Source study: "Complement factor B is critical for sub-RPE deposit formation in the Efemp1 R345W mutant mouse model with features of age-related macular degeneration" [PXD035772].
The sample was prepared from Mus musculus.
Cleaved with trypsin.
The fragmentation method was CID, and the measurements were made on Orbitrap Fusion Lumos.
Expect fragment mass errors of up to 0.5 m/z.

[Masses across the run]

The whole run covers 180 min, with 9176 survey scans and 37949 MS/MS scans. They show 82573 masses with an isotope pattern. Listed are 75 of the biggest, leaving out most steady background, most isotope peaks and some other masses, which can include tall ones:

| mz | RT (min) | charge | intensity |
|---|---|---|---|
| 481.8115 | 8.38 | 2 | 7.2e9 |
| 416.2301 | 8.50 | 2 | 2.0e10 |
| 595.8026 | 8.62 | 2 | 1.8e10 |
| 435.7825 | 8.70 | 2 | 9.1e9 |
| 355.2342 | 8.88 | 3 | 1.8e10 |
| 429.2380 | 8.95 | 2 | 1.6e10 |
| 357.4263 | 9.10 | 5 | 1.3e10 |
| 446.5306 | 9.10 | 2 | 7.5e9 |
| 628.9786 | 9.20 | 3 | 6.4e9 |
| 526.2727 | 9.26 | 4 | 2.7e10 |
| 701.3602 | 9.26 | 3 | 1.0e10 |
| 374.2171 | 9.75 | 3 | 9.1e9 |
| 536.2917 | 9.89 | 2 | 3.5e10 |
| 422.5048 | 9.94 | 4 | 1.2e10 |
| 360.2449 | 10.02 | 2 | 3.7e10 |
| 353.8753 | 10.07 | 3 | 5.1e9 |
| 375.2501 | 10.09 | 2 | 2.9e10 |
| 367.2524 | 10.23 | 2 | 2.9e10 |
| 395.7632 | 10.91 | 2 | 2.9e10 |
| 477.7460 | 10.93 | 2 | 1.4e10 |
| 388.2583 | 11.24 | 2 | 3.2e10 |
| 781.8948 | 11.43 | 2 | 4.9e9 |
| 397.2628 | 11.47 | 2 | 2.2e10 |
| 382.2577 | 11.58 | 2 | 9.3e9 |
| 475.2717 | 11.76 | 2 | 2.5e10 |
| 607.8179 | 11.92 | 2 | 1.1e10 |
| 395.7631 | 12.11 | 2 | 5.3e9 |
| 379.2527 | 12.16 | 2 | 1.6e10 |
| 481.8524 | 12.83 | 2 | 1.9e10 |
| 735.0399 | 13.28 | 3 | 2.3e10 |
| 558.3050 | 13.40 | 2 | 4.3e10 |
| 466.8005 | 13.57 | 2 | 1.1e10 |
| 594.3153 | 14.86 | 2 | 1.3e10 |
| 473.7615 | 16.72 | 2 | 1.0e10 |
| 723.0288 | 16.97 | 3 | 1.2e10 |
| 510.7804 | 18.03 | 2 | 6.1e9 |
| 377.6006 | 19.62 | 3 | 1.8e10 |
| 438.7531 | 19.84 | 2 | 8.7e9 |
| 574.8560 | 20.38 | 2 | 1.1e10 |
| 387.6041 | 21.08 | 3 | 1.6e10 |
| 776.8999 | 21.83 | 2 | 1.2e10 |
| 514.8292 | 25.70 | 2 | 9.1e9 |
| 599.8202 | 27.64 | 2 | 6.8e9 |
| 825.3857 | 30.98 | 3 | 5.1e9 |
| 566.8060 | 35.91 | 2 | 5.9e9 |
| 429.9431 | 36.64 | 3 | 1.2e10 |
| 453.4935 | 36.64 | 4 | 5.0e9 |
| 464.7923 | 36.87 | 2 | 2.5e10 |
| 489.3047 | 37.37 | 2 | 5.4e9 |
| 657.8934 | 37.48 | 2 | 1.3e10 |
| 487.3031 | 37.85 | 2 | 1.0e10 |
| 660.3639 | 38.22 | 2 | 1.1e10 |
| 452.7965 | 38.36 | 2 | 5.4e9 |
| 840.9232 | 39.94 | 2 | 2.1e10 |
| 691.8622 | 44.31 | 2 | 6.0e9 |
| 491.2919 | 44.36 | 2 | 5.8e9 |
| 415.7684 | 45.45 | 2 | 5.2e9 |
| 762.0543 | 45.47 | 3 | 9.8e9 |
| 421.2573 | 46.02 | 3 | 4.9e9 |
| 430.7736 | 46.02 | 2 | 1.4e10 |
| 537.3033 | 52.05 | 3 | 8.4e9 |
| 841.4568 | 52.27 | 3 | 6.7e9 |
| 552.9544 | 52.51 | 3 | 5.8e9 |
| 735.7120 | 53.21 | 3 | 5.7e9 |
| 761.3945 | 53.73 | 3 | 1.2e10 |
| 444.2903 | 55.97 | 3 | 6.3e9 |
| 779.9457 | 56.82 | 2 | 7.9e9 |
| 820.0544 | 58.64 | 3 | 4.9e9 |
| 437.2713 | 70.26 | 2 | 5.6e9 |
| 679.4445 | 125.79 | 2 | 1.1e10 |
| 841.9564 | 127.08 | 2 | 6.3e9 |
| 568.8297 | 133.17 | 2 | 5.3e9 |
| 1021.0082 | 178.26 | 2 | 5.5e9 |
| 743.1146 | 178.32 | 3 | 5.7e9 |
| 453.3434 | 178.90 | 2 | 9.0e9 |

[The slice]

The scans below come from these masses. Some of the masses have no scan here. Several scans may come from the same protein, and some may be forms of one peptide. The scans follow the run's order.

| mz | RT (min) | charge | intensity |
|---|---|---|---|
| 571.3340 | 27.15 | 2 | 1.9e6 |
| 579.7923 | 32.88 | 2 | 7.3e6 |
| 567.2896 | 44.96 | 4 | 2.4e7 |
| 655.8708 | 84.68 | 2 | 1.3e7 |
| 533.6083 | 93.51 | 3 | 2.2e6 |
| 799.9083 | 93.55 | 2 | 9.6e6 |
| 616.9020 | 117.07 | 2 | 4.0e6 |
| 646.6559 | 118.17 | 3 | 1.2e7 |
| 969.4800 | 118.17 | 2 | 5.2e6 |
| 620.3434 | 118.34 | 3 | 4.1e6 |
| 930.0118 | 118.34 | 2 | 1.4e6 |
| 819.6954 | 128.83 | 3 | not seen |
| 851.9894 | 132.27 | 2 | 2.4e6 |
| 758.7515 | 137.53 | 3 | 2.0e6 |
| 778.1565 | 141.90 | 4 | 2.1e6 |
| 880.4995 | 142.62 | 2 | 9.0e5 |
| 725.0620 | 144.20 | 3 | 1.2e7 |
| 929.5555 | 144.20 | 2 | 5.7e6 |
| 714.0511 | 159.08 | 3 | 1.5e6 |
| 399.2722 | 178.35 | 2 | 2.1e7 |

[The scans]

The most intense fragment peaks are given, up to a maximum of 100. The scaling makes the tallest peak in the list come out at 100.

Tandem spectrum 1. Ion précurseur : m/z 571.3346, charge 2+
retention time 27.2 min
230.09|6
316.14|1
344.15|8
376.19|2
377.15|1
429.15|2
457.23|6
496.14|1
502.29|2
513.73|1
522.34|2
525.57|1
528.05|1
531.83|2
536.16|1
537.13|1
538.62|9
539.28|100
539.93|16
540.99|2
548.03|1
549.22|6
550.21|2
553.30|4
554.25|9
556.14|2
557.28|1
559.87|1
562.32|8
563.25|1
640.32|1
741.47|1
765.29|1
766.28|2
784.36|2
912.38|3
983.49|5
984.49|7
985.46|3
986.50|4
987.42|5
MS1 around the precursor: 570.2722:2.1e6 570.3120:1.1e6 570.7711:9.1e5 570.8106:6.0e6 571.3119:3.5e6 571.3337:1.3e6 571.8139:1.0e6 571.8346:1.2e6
Fragment assignments: y1 +K[TMT6plex] at 376.19; b2 +[TMT6plex]-GG at 344.15; parent-H2O²⁺ at 562.32
First choice: [TMT6plex]-GGGTYTK[TMT6plex]
Chance of being right: 0.90
Close rivals: none
Protein: Sushi, von Willebrand factor type A, EGF and pentraxin domain-containing protein 1 (Svep1, A2AVA0)

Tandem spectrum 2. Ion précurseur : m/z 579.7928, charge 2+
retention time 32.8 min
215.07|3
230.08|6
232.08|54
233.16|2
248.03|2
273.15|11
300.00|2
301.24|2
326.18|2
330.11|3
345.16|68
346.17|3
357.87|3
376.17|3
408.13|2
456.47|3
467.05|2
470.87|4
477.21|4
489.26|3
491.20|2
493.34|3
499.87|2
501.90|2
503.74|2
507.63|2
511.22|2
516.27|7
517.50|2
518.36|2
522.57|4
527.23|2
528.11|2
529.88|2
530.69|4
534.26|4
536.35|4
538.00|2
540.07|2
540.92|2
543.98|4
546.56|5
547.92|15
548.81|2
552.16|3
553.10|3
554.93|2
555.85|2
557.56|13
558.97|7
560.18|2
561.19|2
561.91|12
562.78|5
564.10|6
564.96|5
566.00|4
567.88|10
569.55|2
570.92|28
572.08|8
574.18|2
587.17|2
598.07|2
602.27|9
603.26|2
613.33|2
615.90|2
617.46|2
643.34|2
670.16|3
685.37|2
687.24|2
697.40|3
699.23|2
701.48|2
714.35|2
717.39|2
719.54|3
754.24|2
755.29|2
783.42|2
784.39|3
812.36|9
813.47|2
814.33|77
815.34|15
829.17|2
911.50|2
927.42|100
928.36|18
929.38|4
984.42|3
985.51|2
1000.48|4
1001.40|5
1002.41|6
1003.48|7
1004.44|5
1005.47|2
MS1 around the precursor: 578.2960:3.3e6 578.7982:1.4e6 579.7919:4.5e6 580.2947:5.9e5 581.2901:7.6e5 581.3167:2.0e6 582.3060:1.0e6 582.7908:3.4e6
Fragment assignments: y2 +GR at 232.08; y7 at 814.33; b1 +[TMT6plex]-D at 345.16; b3 +PC[Carbamidomethyl] at 602.27; b5 +PI at 812.36; b6 +D at 927.42; b7 +G at 984.42; y2-NH3 at 215.07; y3-NH3 at 330.11; a3 at 574.18; a5 at 784.39; parent-H2O²⁺ at 570.92; b3 13C at 603.26; b5 13C at 813.47; y7 13C at 815.34; b6 13C at 928.36; b7 13C at 985.51
First choice: [TMT6plex]-DPC[Carbamidomethyl]PIDGR
Chance of being right: 0.99
Close rivals: none
Protein: Thrombospondin-2 (Thbs2, Q03350)

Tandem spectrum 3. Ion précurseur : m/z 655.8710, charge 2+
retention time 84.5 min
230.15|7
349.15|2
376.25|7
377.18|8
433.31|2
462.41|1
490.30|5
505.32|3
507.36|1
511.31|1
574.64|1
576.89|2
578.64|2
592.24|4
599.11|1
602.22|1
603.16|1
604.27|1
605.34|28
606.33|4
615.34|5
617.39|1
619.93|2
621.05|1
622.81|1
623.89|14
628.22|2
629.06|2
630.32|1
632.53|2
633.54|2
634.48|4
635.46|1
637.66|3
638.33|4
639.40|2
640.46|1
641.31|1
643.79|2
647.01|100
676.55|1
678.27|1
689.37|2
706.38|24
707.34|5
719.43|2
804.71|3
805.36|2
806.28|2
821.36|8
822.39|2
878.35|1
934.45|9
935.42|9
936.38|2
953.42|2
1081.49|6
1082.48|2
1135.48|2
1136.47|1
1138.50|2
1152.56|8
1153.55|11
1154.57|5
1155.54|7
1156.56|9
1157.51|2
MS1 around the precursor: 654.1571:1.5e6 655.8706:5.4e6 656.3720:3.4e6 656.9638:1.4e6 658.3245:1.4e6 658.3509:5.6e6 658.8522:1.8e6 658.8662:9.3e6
Fragment assignments: y1 +K[TMT6plex] at 376.25; y2 +E at 505.32; y3 +S at 592.24; y4 +N at 706.38; y6 +EV at 934.45; b1 +[TMT6plex]-F at 377.18; b3 +EV at 605.34; b6 +NSE at 935.42; y4-NH3 at 689.37; parent-H2O²⁺ at 647.01; b3 13C at 606.33; y4 13C at 707.34; b6 13C at 936.38
First choice: [TMT6plex]-FEVNSEK[TMT6plex]
Chance of being right: 0.98
Close rivals: none
Protein: Fibronectin type-III domain-containing protein (Ptprb, Q9CX77)

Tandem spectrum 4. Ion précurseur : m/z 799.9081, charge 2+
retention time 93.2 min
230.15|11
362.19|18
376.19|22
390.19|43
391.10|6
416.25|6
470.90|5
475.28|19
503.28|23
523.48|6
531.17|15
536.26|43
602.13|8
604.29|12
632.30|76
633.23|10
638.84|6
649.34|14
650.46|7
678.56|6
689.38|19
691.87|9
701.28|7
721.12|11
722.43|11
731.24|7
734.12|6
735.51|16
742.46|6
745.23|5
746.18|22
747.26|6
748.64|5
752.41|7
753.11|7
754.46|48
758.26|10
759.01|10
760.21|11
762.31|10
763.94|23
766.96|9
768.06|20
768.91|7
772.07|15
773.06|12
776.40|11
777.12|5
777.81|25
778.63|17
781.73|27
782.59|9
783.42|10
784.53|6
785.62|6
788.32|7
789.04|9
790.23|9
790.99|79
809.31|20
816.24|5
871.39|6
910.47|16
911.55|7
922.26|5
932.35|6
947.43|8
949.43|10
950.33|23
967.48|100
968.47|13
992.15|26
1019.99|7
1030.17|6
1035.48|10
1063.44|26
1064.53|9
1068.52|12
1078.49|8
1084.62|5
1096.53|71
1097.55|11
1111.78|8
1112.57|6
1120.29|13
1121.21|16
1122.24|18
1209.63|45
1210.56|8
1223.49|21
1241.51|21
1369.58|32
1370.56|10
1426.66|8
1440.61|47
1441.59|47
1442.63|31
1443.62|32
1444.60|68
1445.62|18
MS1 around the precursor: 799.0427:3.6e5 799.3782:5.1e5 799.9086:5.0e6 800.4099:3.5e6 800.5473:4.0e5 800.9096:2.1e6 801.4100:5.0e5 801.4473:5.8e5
Fragment assignments: y1 +K[TMT6plex] at 376.19; y2 +C[Carbamidomethyl] at 536.26; y3 +I at 649.34; y4 +C[Carbamidomethyl] at 809.31; y5 +T at 910.47; y6 +G at 967.48; y7 +E at 1096.53; y8 +I at 1209.63; b1 +[TMT6plex]-C[Carbamidomethyl] at 390.19; b2 +I at 503.28; b3 +E at 632.30; b4 +G at 689.38; b6 +TC[Carbamidomethyl] at 950.33; b7 +I at 1063.44; b8 +C[Carbamidomethyl] at 1223.49; y6-H2O at 949.43; y7-H2O at 1078.49; b6-H2O at 932.35; a1 at 362.19; a2 at 475.28; a3 at 604.29; a7 at 1035.48; parent-H2O²⁺ at 790.99; b1 13C at 391.10; b3 13C at 633.23; y3 13C at 650.46; y5 13C at 911.55; y6 13C at 968.47; b7 13C at 1064.53; y7 13C at 1097.55; y8 13C at 1210.56
First choice: [TMT6plex]-C[Carbamidomethyl]IEGTC[Carbamidomethyl]IC[Carbamidomethyl]K[TMT6plex]
Chance of being right: 0.99
Close rivals: none
Protein: Complement factor I (Cfi, Q61129)

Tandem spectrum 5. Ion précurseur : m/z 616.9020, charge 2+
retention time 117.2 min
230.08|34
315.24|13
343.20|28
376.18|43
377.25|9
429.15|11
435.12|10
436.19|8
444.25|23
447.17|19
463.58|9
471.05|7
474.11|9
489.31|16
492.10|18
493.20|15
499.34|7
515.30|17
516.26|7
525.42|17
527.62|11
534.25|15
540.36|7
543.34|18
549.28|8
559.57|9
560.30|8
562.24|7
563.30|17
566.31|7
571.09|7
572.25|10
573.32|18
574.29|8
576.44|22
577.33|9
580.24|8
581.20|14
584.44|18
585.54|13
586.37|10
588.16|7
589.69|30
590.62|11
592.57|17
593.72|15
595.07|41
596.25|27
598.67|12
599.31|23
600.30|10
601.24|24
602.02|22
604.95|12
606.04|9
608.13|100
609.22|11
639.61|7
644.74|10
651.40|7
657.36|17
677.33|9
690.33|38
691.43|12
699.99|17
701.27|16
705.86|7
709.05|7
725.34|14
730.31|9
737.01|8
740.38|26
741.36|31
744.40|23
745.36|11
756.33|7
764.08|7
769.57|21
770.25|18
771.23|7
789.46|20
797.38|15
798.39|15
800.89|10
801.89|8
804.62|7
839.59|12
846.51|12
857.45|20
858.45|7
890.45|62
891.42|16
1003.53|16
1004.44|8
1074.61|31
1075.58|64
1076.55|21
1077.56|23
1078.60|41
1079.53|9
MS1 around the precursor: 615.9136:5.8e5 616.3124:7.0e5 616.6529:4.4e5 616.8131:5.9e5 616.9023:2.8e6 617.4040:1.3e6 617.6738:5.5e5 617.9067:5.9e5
Fragment assignments: y1 +K[TMT6plex] at 376.18; y2 +L at 489.31; y3 +S at 576.44; y4 +N at 690.33; y5 +V at 789.46; y6 +T at 890.45; b1 +[TMT6plex]-L at 343.20; b2 +T at 444.25; b3 +V at 543.34; b4 +N at 657.36; b5 +S at 744.40; b6 +L at 857.45; a1 at 315.24; a3 at 515.30; parent-H2O²⁺ at 608.13; y1 13C at 377.25; y3 13C at 577.33; y4 13C at 691.43; b5 13C at 745.36; b6 13C at 858.45; y6 13C at 891.42
First choice: [TMT6plex]-LTVNSLK[TMT6plex]
Chance of being right: 0.98
Close rivals: none
Protein: Isoform 2 of Neural cell adhesion molecule L1-like protein (Chl1, P70232-2)

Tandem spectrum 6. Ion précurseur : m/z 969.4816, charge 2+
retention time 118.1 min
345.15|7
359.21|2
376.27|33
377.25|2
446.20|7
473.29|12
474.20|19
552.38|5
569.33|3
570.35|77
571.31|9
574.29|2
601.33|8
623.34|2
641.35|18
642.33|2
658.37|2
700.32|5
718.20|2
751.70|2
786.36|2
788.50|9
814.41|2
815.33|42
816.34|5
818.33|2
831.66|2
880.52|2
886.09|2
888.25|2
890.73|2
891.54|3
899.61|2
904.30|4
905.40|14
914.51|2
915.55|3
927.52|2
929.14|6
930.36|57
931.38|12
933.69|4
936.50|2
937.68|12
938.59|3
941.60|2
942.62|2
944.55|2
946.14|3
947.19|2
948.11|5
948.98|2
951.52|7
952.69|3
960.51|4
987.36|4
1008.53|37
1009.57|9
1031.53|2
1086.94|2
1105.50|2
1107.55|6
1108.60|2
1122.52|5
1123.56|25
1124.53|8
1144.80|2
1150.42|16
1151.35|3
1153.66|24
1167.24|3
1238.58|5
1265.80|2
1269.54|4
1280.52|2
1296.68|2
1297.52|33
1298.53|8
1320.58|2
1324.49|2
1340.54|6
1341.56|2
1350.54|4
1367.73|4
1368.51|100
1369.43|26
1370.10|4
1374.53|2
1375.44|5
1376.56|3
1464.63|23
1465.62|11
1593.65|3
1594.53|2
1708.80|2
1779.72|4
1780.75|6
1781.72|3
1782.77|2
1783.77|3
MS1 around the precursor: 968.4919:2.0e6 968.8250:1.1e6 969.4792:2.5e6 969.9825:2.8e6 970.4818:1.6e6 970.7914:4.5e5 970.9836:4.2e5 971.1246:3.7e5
Fragment assignments: y1 +K[TMT6plex] at 376.27; y2 +P at 473.29; y3 +P at 570.35; y4 +A at 641.35; y5 +F at 788.50; y6 +Y at 951.52; y7 +G at 1008.53; y8 +D at 1123.56; y9 +D at 1238.58; y10 +E at 1367.73; y11 +P at 1464.63; y12 +E at 1593.65; b1 +[TMT6plex]-D at 345.15; b2 +E at 474.20; b4 +PE at 700.32; b5 +D at 815.33; b6 +D at 930.36; b7 +G at 987.36; b8 +Y at 1150.42; b9 +F at 1297.52; b10 +A at 1368.51; b11 +P at 1465.62; y1-NH3 at 359.21; y3-H2O at 552.38; y4-H2O at 623.34; y8-H2O at 1105.50; a2 at 446.20; a8 at 1122.52; a9 at 1269.54; a10 at 1340.54; parent-H2O²⁺ at 960.51; y1 13C at 377.25; y4 13C at 642.33; b5 13C at 816.34; b6 13C at 931.38; y6 13C at 952.69; y7 13C at 1009.57; y8 13C at 1124.53; b8 13C at 1151.35; b9 13C at 1298.53; b10 13C at 1369.43; y12 13C at 1594.53
First choice: [TMT6plex]-DEPEDDGYFAPPK[TMT6plex]
Chance of being right: 0.99
Close rivals: none
Protein: DNA topoisomerase 1 (Top1, Q04750)

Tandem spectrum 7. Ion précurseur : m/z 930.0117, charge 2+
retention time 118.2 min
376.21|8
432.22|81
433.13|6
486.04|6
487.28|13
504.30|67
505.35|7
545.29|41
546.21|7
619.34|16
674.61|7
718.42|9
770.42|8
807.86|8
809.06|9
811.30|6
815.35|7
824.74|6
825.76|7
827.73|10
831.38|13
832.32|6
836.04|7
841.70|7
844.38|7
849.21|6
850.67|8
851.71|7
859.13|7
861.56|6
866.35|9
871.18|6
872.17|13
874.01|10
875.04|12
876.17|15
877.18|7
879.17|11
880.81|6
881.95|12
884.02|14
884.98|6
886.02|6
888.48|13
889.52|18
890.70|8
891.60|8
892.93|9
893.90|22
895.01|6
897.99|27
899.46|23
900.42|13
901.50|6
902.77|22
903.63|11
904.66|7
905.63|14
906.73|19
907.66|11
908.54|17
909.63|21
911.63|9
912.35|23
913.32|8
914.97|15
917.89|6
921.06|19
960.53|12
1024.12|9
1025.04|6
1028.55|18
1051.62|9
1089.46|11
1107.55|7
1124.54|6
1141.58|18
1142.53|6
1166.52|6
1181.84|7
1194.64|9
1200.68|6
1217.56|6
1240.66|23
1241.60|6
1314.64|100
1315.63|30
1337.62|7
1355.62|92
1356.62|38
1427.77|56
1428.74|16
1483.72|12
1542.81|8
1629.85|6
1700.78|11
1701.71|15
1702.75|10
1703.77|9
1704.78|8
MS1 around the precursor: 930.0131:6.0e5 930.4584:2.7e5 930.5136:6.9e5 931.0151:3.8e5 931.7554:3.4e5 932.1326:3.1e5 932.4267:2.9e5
Fragment assignments: y1 +K[TMT6plex] at 376.21; y2 +Q at 504.30; y3 +D at 619.34; y4 +V at 718.42; y5 +L at 831.38; y6 +E at 960.53; y7 +E at 1089.46; y8 +Q at 1217.56; y9 +P at 1314.64; y10 +L at 1427.77; y11 +D at 1542.81; b2 +[TMT6plex]-SD at 432.22; b3 +L at 545.29; b5 +PQ at 770.42; b6 +E at 899.46; b7 +E at 1028.55; b8 +L at 1141.58; b9 +V at 1240.66; b10 +D at 1355.62; b11 +Q at 1483.72; y2-NH3 at 487.28; y8-NH3 at 1200.68; b8-NH3 at 1124.54; b10-H2O at 1337.62; parent-H2O²⁺ at 921.06; b2 13C at 433.13; y2 13C at 505.35; b3 13C at 546.21; y5 13C at 832.32; b6 13C at 900.42; b8 13C at 1142.53; b9 13C at 1241.60; y9 13C at 1315.63; b10 13C at 1356.62; y10 13C at 1428.74
First choice: [TMT6plex]-SDLPQEELVDQK[TMT6plex]
Chance of being right: 0.99
Close rivals: none
Protein: Complement factor I (Cfi, Q61129)

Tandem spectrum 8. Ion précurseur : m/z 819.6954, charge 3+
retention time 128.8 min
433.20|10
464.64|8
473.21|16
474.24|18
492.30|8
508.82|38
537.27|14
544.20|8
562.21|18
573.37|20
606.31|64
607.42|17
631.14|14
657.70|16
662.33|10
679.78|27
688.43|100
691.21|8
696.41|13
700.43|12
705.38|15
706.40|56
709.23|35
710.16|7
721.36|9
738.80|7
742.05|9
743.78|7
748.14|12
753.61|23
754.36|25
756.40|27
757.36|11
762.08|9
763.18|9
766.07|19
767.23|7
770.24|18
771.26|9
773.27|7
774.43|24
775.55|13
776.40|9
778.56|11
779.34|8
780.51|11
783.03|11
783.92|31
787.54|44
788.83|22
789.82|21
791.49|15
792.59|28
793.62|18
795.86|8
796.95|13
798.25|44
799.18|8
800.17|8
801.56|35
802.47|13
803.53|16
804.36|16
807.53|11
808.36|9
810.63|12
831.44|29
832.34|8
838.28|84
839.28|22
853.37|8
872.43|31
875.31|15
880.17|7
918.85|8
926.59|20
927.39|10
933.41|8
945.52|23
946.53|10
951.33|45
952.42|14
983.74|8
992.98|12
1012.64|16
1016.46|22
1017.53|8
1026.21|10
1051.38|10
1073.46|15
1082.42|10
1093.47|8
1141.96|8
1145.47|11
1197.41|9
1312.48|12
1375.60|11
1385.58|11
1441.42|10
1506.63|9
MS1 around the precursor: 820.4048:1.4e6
Fragment assignments: y3 +EER at 433.20; y4 +E at 562.21; y5 +M[Oxidation] at 709.23; y6 +E at 838.28; y7 +I at 951.33; y8 +M at 1082.42; y9 +D at 1197.41; y10 +D at 1312.48; y11 +E at 1441.42; y11²⁺ at 721.36; y15²⁺ at 926.59; y16²⁺ +N at 983.74; b2 +[TMT6plex]-VY at 492.30; b3 +N at 606.31; b5 +PQ at 831.44; b6 +N at 945.52; b7 +A at 1016.46; b7²⁺ at 508.82; b8 +E at 1145.47; b10 +DD at 1375.60; b10²⁺ at 688.43; b11 +M at 1506.63; b12²⁺ +I at 810.63; b13²⁺ +E at 875.31; b17²⁺ at 1141.96; y4-H2O at 544.20; y5-H2O at 691.21; b2-H2O at 474.24; b12-H2O²⁺ at 801.56; b3 13C at 607.42; y5 13C at 710.16; b5 13C at 832.34; y6 13C at 839.28; b6 13C at 946.53; y7 13C at 952.42; b7 13C at 1017.53
First choice: [TMT6plex]-VYNPQNAEDDMIEM[Oxidation]EEER
Chance of being right: 0.99
Close rivals: none
Protein: Nucleobindin-2 (Nucb2, P81117)

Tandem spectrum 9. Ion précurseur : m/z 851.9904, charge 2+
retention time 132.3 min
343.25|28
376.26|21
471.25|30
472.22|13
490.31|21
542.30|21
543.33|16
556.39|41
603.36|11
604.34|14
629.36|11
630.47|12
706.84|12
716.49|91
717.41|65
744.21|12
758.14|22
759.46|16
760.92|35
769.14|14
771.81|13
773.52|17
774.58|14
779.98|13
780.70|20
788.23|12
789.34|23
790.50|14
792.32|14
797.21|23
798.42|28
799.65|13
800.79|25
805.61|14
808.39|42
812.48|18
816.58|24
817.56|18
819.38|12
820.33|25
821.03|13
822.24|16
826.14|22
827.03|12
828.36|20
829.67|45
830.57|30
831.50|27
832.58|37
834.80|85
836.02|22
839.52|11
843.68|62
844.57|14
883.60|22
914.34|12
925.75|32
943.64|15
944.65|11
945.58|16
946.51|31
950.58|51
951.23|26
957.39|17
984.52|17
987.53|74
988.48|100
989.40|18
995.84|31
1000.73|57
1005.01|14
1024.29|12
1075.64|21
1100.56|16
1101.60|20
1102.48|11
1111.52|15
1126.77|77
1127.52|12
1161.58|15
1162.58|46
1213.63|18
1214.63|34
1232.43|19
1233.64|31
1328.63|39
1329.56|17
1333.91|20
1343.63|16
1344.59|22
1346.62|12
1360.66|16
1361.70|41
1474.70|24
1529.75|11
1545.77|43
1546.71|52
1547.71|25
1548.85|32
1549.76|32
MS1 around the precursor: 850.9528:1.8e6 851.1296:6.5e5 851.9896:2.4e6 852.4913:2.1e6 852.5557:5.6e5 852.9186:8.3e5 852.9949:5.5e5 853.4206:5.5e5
Fragment assignments: y1 +K[TMT6plex] at 376.26; y2 +N at 490.31; y3 +L at 603.36; y4 +L at 716.49; y6 +ND at 945.58; y8 +SE at 1161.58; y10 +QA at 1360.66; b1 +[TMT6plex]-L at 343.25; b2 +Q at 471.25; b3 +A at 542.30; b4 +S at 629.36; b7 +END at 987.53; b8 +L at 1100.56; b9 +L at 1213.63
First choice: [TMT6plex]-LQASENDLLNK[TMT6plex]
Chance of being right: 0.99
Close rivals: none
Protein: TBC1 domain family member 1 (Tbc1d1, Q60949)

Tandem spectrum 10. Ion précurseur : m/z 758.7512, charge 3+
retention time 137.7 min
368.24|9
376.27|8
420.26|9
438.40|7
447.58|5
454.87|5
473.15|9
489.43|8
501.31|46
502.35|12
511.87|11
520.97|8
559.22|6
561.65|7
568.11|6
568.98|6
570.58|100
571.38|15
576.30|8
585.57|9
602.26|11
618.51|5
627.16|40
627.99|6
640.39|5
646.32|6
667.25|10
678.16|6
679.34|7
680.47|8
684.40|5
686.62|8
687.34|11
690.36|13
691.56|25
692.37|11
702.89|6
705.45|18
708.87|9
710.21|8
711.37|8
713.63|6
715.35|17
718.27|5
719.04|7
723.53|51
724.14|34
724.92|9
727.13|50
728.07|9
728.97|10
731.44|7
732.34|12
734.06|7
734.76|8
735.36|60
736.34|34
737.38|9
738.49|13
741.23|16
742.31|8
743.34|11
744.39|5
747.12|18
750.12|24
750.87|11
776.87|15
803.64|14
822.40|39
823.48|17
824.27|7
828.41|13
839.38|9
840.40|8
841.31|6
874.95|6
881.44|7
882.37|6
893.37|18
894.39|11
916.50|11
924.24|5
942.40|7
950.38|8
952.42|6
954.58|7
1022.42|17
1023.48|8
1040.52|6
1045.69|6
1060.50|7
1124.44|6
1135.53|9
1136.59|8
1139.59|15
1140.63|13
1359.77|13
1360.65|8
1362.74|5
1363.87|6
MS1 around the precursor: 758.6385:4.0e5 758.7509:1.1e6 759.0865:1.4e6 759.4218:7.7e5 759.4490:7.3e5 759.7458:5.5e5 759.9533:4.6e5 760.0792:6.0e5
Fragment assignments: y1 +K[TMT6plex] at 376.27; y4 +PDM[Oxidation] at 735.36; y4²⁺ at 368.24; y5 +S at 822.40; y6 +A at 893.37; y7 +E at 1022.42; y8 +I at 1135.53; b3 +[TMT6plex]-ATV at 501.31; b8 at 1040.52; b9 +V at 1139.59; b9²⁺ at 570.58; b10²⁺ +I at 627.16; b11²⁺ +E at 691.56; b12²⁺ +A at 727.13; y7²⁺ or b8-H2O²⁺ at 511.87; b6 or y13²⁺ at 839.38; b3 13C at 502.35; y4 13C at 736.34; y5 13C at 823.48; y6 13C at 894.39; y7 13C at 1023.48; y8 13C at 1136.59; b9 13C at 1140.63
First choice: [TMT6plex]-ATVPLQSNVIEASPDM[Oxidation]K[TMT6plex]
Chance of being right: 0.99
Close rivals: none
Protein: DnaJ heat shock protein family (Hsp40) member C13 (Dnajc13, D4AFX7)

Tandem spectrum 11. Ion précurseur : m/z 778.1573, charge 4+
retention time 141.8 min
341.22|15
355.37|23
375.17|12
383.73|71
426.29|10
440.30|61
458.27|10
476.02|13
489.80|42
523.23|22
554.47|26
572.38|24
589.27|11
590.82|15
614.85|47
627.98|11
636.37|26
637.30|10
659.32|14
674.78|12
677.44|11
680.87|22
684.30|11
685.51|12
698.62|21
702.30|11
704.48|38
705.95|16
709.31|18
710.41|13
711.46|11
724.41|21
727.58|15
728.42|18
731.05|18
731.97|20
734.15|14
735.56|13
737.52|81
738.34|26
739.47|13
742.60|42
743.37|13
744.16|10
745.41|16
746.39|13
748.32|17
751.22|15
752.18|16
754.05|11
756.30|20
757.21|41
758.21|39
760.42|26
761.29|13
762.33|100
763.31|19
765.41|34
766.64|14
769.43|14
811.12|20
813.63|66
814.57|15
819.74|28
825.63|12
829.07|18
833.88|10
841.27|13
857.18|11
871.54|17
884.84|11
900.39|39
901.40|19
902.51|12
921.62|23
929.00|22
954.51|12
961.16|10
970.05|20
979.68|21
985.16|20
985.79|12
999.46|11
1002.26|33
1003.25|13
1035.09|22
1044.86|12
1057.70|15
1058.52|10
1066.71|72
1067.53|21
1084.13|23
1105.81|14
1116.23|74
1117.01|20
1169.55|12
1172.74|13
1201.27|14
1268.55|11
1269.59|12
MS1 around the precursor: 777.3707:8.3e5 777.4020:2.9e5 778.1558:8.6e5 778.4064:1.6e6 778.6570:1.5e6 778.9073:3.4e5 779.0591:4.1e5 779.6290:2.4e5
Fragment assignments: y4 at 523.23; y5 +I at 636.37; y6 +T at 737.52; y7 +Y at 900.39; y8 +V at 999.46; y11 +PTA at 1268.55; y12²⁺ +K[TMT6plex] at 813.63; y15²⁺ +M[Oxidation]DD at 1002.26; y16²⁺ +E at 1066.71; y17²⁺ +V at 1116.23; y18²⁺ +L at 1172.74; y19²⁺ +G at 1201.27; y20²⁺ +H at 1269.59; b2 +[TMT6plex]-VE at 458.27; b3 +N at 572.38; b4 +H at 709.31; b4²⁺ at 355.37; b5²⁺ +G at 383.73; b7²⁺ +LV at 489.80; b9²⁺ +EM[Oxidation] at 627.98; b10²⁺ +D at 685.51; b11²⁺ +D at 742.60; b12²⁺ +K[TMT6plex] at 921.62; b12³⁺ at 614.85; b13²⁺ +P at 970.05; b15³⁺ +TA at 704.48; b16²⁺ +V at 1105.81; b6²⁺ or b2-H2O at 440.30; b8²⁺ or b3-H2O at 554.47; y5 13C at 637.30; y6 13C at 738.34; y7 13C at 901.40
First choice: [TMT6plex]-VENHGLVEM[Oxidation]DDK[TMT6plex]PTAVYTISNFR
Chance of being right: 0.99
Close rivals: none
Protein: Interphotoreceptor matrix proteoglycan 2 (Impg2, Q80XH2)

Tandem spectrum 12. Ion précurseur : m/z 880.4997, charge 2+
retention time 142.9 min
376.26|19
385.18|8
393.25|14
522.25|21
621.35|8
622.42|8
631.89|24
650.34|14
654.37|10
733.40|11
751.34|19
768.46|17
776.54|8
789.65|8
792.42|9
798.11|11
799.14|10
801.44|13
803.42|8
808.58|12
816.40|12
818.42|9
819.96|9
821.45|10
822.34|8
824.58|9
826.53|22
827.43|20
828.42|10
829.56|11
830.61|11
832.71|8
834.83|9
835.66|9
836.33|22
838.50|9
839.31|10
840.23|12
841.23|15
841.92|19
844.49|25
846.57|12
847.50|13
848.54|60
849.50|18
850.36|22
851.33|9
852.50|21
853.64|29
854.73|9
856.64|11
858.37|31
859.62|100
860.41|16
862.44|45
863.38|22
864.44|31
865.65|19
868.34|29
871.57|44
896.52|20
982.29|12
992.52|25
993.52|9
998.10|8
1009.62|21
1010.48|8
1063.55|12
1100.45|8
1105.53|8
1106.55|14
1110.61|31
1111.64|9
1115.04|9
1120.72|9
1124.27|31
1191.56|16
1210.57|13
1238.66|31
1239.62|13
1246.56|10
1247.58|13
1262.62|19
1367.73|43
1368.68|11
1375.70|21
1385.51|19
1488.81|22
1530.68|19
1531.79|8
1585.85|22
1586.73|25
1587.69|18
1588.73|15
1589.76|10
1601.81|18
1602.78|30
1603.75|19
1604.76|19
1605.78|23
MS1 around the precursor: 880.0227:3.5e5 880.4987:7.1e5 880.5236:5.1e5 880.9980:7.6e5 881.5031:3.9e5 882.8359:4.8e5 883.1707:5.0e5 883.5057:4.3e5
Fragment assignments: y3 +LPR at 385.18; y7 at 768.46; y8 +Q at 896.52; y9 +L at 1009.62; y10 +T at 1110.61; y11 +Q at 1238.66; y12 +E at 1367.73; b1 +[TMT6plex]-Y at 393.25; b2 +E at 522.25; b3 +Q at 650.34; b4 +T at 751.34; b5 +L at 864.44; b6 +Q at 992.52; b7 +A at 1063.55; b8 +Q at 1191.56; b9 +A at 1262.62; b10 +I at 1375.70; b11 +L at 1488.81; b12 +P at 1585.85; b4-H2O at 733.40; b5-NH3 at 847.50; parent-H2O²⁺ at 871.57; b6 13C at 993.52; y9 13C at 1010.48; y10 13C at 1111.64; y11 13C at 1239.62; y12 13C at 1368.68; b12 13C at 1586.73
First choice: [TMT6plex]-YEQTLQAQAILPR
Chance of being right: 0.99
Close rivals: none
Protein: Dual specificity phosphatase 28 (Dusp28, Q8BTR5)

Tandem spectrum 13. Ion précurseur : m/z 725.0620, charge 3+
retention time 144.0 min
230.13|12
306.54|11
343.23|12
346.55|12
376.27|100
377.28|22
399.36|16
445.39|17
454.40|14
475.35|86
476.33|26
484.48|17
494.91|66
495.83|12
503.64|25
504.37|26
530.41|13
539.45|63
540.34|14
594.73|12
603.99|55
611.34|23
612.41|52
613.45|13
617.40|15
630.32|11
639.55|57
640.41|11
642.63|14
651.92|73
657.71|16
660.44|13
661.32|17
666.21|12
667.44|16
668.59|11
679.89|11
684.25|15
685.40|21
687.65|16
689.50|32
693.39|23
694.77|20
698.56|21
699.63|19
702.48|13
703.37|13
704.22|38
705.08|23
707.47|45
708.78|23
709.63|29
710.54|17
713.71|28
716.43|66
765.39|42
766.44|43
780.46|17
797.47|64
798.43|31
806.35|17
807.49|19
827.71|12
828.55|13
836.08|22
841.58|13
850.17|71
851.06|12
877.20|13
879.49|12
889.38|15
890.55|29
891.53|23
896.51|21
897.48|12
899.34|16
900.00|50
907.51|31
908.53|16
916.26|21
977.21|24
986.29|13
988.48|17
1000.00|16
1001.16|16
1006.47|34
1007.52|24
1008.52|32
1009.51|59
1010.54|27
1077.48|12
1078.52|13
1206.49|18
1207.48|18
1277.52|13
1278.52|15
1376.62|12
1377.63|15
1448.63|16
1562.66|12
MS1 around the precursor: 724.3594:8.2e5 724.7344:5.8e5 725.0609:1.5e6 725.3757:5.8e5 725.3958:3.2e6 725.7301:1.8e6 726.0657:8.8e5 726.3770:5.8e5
Fragment assignments: y1 +K[TMT6plex] at 376.27; y2 +V at 475.35; y3 +H at 612.41; y5 +AN at 797.47; y5²⁺ at 399.36; y6 +V at 896.51; y7²⁺ +A at 484.48; y14²⁺ at 836.08; y15²⁺ +C[Carbamidomethyl] at 916.26; b1 +[TMT6plex]-I at 343.23; b5 at 806.35; b6 +T at 907.51; b7 +V at 1006.47; b8 +A at 1077.48; b8²⁺ at 539.45; b9 +E at 1206.49; b9²⁺ at 603.99; b10²⁺ +A at 639.55; b11 +V at 1376.62; b14²⁺ +ANH at 850.17; y5-NH3 at 780.46; b7-H2O at 988.48; b8-H2O²⁺ at 530.41; b10-H2O²⁺ at 630.32; b11-H2O²⁺ at 679.89; b15-H2O²⁺ at 890.55; y6-NH3 or a6 at 879.49; y1 13C at 377.28; y2 13C at 476.33; y3 13C at 613.45; y5 13C at 798.43; y6 13C at 897.48; b6 13C at 908.53; b7 13C at 1007.52
First choice: [TMT6plex]-IC[Carbamidomethyl]SSETVAEAVANHVK[TMT6plex]
Chance of being right: 0.99
Close rivals: none
Protein: Interphotoreceptor matrix proteoglycan 2 (Impg2, Q80XH2)

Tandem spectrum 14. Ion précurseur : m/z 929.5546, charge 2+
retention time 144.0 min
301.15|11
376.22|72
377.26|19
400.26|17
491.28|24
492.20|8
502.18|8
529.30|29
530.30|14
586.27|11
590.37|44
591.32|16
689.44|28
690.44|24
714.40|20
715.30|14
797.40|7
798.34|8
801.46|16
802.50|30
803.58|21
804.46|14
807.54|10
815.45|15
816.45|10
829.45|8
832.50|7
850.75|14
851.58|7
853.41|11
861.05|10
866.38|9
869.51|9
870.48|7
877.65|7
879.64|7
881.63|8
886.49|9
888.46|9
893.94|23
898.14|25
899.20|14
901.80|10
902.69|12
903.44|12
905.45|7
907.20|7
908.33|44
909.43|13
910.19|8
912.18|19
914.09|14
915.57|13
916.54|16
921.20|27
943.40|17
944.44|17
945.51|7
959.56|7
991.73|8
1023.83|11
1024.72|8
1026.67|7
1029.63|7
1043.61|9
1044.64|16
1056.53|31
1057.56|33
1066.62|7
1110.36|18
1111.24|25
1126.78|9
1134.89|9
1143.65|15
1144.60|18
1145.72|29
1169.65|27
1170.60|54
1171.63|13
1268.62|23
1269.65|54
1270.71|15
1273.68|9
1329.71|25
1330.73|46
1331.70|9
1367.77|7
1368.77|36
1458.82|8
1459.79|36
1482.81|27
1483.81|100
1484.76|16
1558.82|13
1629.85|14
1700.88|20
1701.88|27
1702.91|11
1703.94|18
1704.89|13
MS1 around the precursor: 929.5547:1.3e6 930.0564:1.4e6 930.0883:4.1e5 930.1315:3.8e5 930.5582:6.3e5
Fragment assignments: y1 +K[TMT6plex] at 376.22; y2 +D at 491.28; y3 +V at 590.37; y4 +V at 689.44; y5 +L at 802.50; y6 +L at 915.57; y7 +Q at 1043.61; y8 +T at 1144.60; y10 +GQ at 1329.71; y11 +E at 1458.82; b1 +[TMT6plex]-A at 301.15; b2 +V at 400.26; b3 +E at 529.30; b4 +G at 586.27; b5 +Q at 714.40; b6 +T at 815.45; b7 +Q at 943.40; b8 +L at 1056.53; b9 +L at 1169.65; b10 +V at 1268.62; b11 +V at 1367.77; b12 +D at 1482.81; y7-NH3 at 1026.67; b6-H2O at 797.40; b6-NH3 at 798.34; y1 13C at 377.26; y2 13C at 492.20; y3 13C at 591.32; b6 13C at 816.45
First choice: [TMT6plex]-AVEGQTQLLVVDK[TMT6plex]
Chance of being right: 0.99
Close rivals: none
Protein: Na(+)/H(+) exchange regulatory cofactor NHE-RF2 (Nherf2, Q9JHL1)

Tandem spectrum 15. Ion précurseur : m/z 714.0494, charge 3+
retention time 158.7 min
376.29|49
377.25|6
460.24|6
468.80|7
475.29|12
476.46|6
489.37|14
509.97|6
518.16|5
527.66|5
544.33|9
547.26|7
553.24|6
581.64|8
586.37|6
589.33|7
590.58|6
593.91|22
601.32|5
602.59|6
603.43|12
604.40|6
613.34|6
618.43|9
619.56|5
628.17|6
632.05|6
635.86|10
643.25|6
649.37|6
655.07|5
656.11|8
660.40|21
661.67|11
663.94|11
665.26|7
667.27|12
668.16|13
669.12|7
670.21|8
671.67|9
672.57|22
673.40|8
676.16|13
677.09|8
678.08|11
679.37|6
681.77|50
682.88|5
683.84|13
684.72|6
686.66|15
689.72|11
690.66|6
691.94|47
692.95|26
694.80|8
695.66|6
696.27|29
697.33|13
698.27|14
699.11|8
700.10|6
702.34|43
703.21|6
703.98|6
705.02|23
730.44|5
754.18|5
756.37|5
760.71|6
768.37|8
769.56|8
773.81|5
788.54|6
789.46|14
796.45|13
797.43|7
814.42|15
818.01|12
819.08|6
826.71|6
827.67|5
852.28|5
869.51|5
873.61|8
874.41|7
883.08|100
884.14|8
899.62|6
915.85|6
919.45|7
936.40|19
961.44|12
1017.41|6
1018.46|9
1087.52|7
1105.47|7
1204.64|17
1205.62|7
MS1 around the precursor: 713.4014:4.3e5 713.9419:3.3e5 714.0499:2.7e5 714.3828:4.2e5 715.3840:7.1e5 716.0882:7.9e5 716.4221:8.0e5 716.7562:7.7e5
Fragment assignments: y1 +K[TMT6plex] at 376.29; y2 +L at 489.37; y3 +N at 603.43; y4 +G at 660.40; y5 +E at 789.46; y6 +M[Oxidation] at 936.40; y10²⁺ at 663.94; b6 at 814.42; b7 +F at 961.44; b8 +G at 1018.46; b10 +SV at 1204.64; b13²⁺ +M[Oxidation]EG at 769.56; b15²⁺ +NL at 883.08; y3-NH3 at 586.37; y6-NH3 at 919.45; b6-H2O at 796.45; b9-H2O at 1087.52; b9-H2O²⁺ at 544.33; b10-H2O²⁺ at 593.91; y1 13C at 377.25; y3 13C at 604.40; b6-H2O 13C at 797.43; b10 13C at 1205.62
First choice: [TMT6plex]-VLGEGEFGSVM[Oxidation]EGNLK[TMT6plex]
Chance of being right: 0.99
Close rivals: none
Protein: Tyrosine-protein kinase Mer (Mertk, Q60805)

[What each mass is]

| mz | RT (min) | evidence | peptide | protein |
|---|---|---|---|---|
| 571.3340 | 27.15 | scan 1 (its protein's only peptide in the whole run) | [TMT6plex]-GGGTYTK[TMT6plex] | Svep1 (rests on one peptide) |
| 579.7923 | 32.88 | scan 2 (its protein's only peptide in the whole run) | [TMT6plex]-DPC[Carbamidomethyl]PIDGR | Thbs2 (rests on one peptide) |
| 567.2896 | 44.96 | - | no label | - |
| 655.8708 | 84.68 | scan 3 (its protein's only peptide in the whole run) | [TMT6plex]-FEVNSEK[TMT6plex] | Ptprb (rests on one peptide) |
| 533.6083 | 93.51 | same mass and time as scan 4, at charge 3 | [TMT6plex]-C[Carbamidomethyl]IEGTC[Carbamidomethyl]IC[Carbamidomethyl]K[TMT6plex] | Cfi |
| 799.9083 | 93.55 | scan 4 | [TMT6plex]-C[Carbamidomethyl]IEGTC[Carbamidomethyl]IC[Carbamidomethyl]K[TMT6plex] | Cfi |
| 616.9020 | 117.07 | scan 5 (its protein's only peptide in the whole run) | [TMT6plex]-LTVNSLK[TMT6plex] | Chl1 (rests on one peptide) |
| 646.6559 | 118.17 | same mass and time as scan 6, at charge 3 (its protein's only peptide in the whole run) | [TMT6plex]-DEPEDDGYFAPPK[TMT6plex] | Top1 (rests on one peptide) |
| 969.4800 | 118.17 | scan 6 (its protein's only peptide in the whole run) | [TMT6plex]-DEPEDDGYFAPPK[TMT6plex] | Top1 (rests on one peptide) |
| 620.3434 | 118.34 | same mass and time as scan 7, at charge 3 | [TMT6plex]-SDLPQEELVDQK[TMT6plex] | Cfi |
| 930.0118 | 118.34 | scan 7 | [TMT6plex]-SDLPQEELVDQK[TMT6plex] | Cfi |
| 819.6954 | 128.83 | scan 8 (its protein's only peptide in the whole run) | [TMT6plex]-VYNPQNAEDDMIEM[Oxidation]EEER | Nucb2 (rests on one peptide) |
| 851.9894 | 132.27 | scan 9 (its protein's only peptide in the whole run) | [TMT6plex]-LQASENDLLNK[TMT6plex] | Tbc1d1 (rests on one peptide) |
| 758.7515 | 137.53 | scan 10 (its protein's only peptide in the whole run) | [TMT6plex]-ATVPLQSNVIEASPDM[Oxidation]K[TMT6plex] | Dnajc13 (rests on one peptide) |
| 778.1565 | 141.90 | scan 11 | [TMT6plex]-VENHGLVEM[Oxidation]DDK[TMT6plex]PTAVYTISNFR | Impg2 |
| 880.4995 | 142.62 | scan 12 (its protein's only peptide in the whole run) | [TMT6plex]-YEQTLQAQAILPR | Dusp28 (rests on one peptide) |
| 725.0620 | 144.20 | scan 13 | [TMT6plex]-IC[Carbamidomethyl]SSETVAEAVANHVK[TMT6plex] | Impg2 |
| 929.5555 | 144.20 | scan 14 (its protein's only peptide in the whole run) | [TMT6plex]-AVEGQTQLLVVDK[TMT6plex] | Nherf2 (rests on one peptide) |
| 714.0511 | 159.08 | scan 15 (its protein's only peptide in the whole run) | [TMT6plex]-VLGEGEFGSVM[Oxidation]EGNLK[TMT6plex] | Mertk (rests on one peptide) |
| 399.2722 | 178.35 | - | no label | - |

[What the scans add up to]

- Scans 4 and 7: 2 peptides of Complement factor I (Cfi, Q61129). These scans cover residues 24-35 and 57-65 of its 603 residues.
- Scans 11 and 13: 2 peptides of Interphotoreceptor matrix proteoglycan 2 (Impg2, Q80XH2). These scans cover residues 84-99 and 329-351 of its 1243 residues.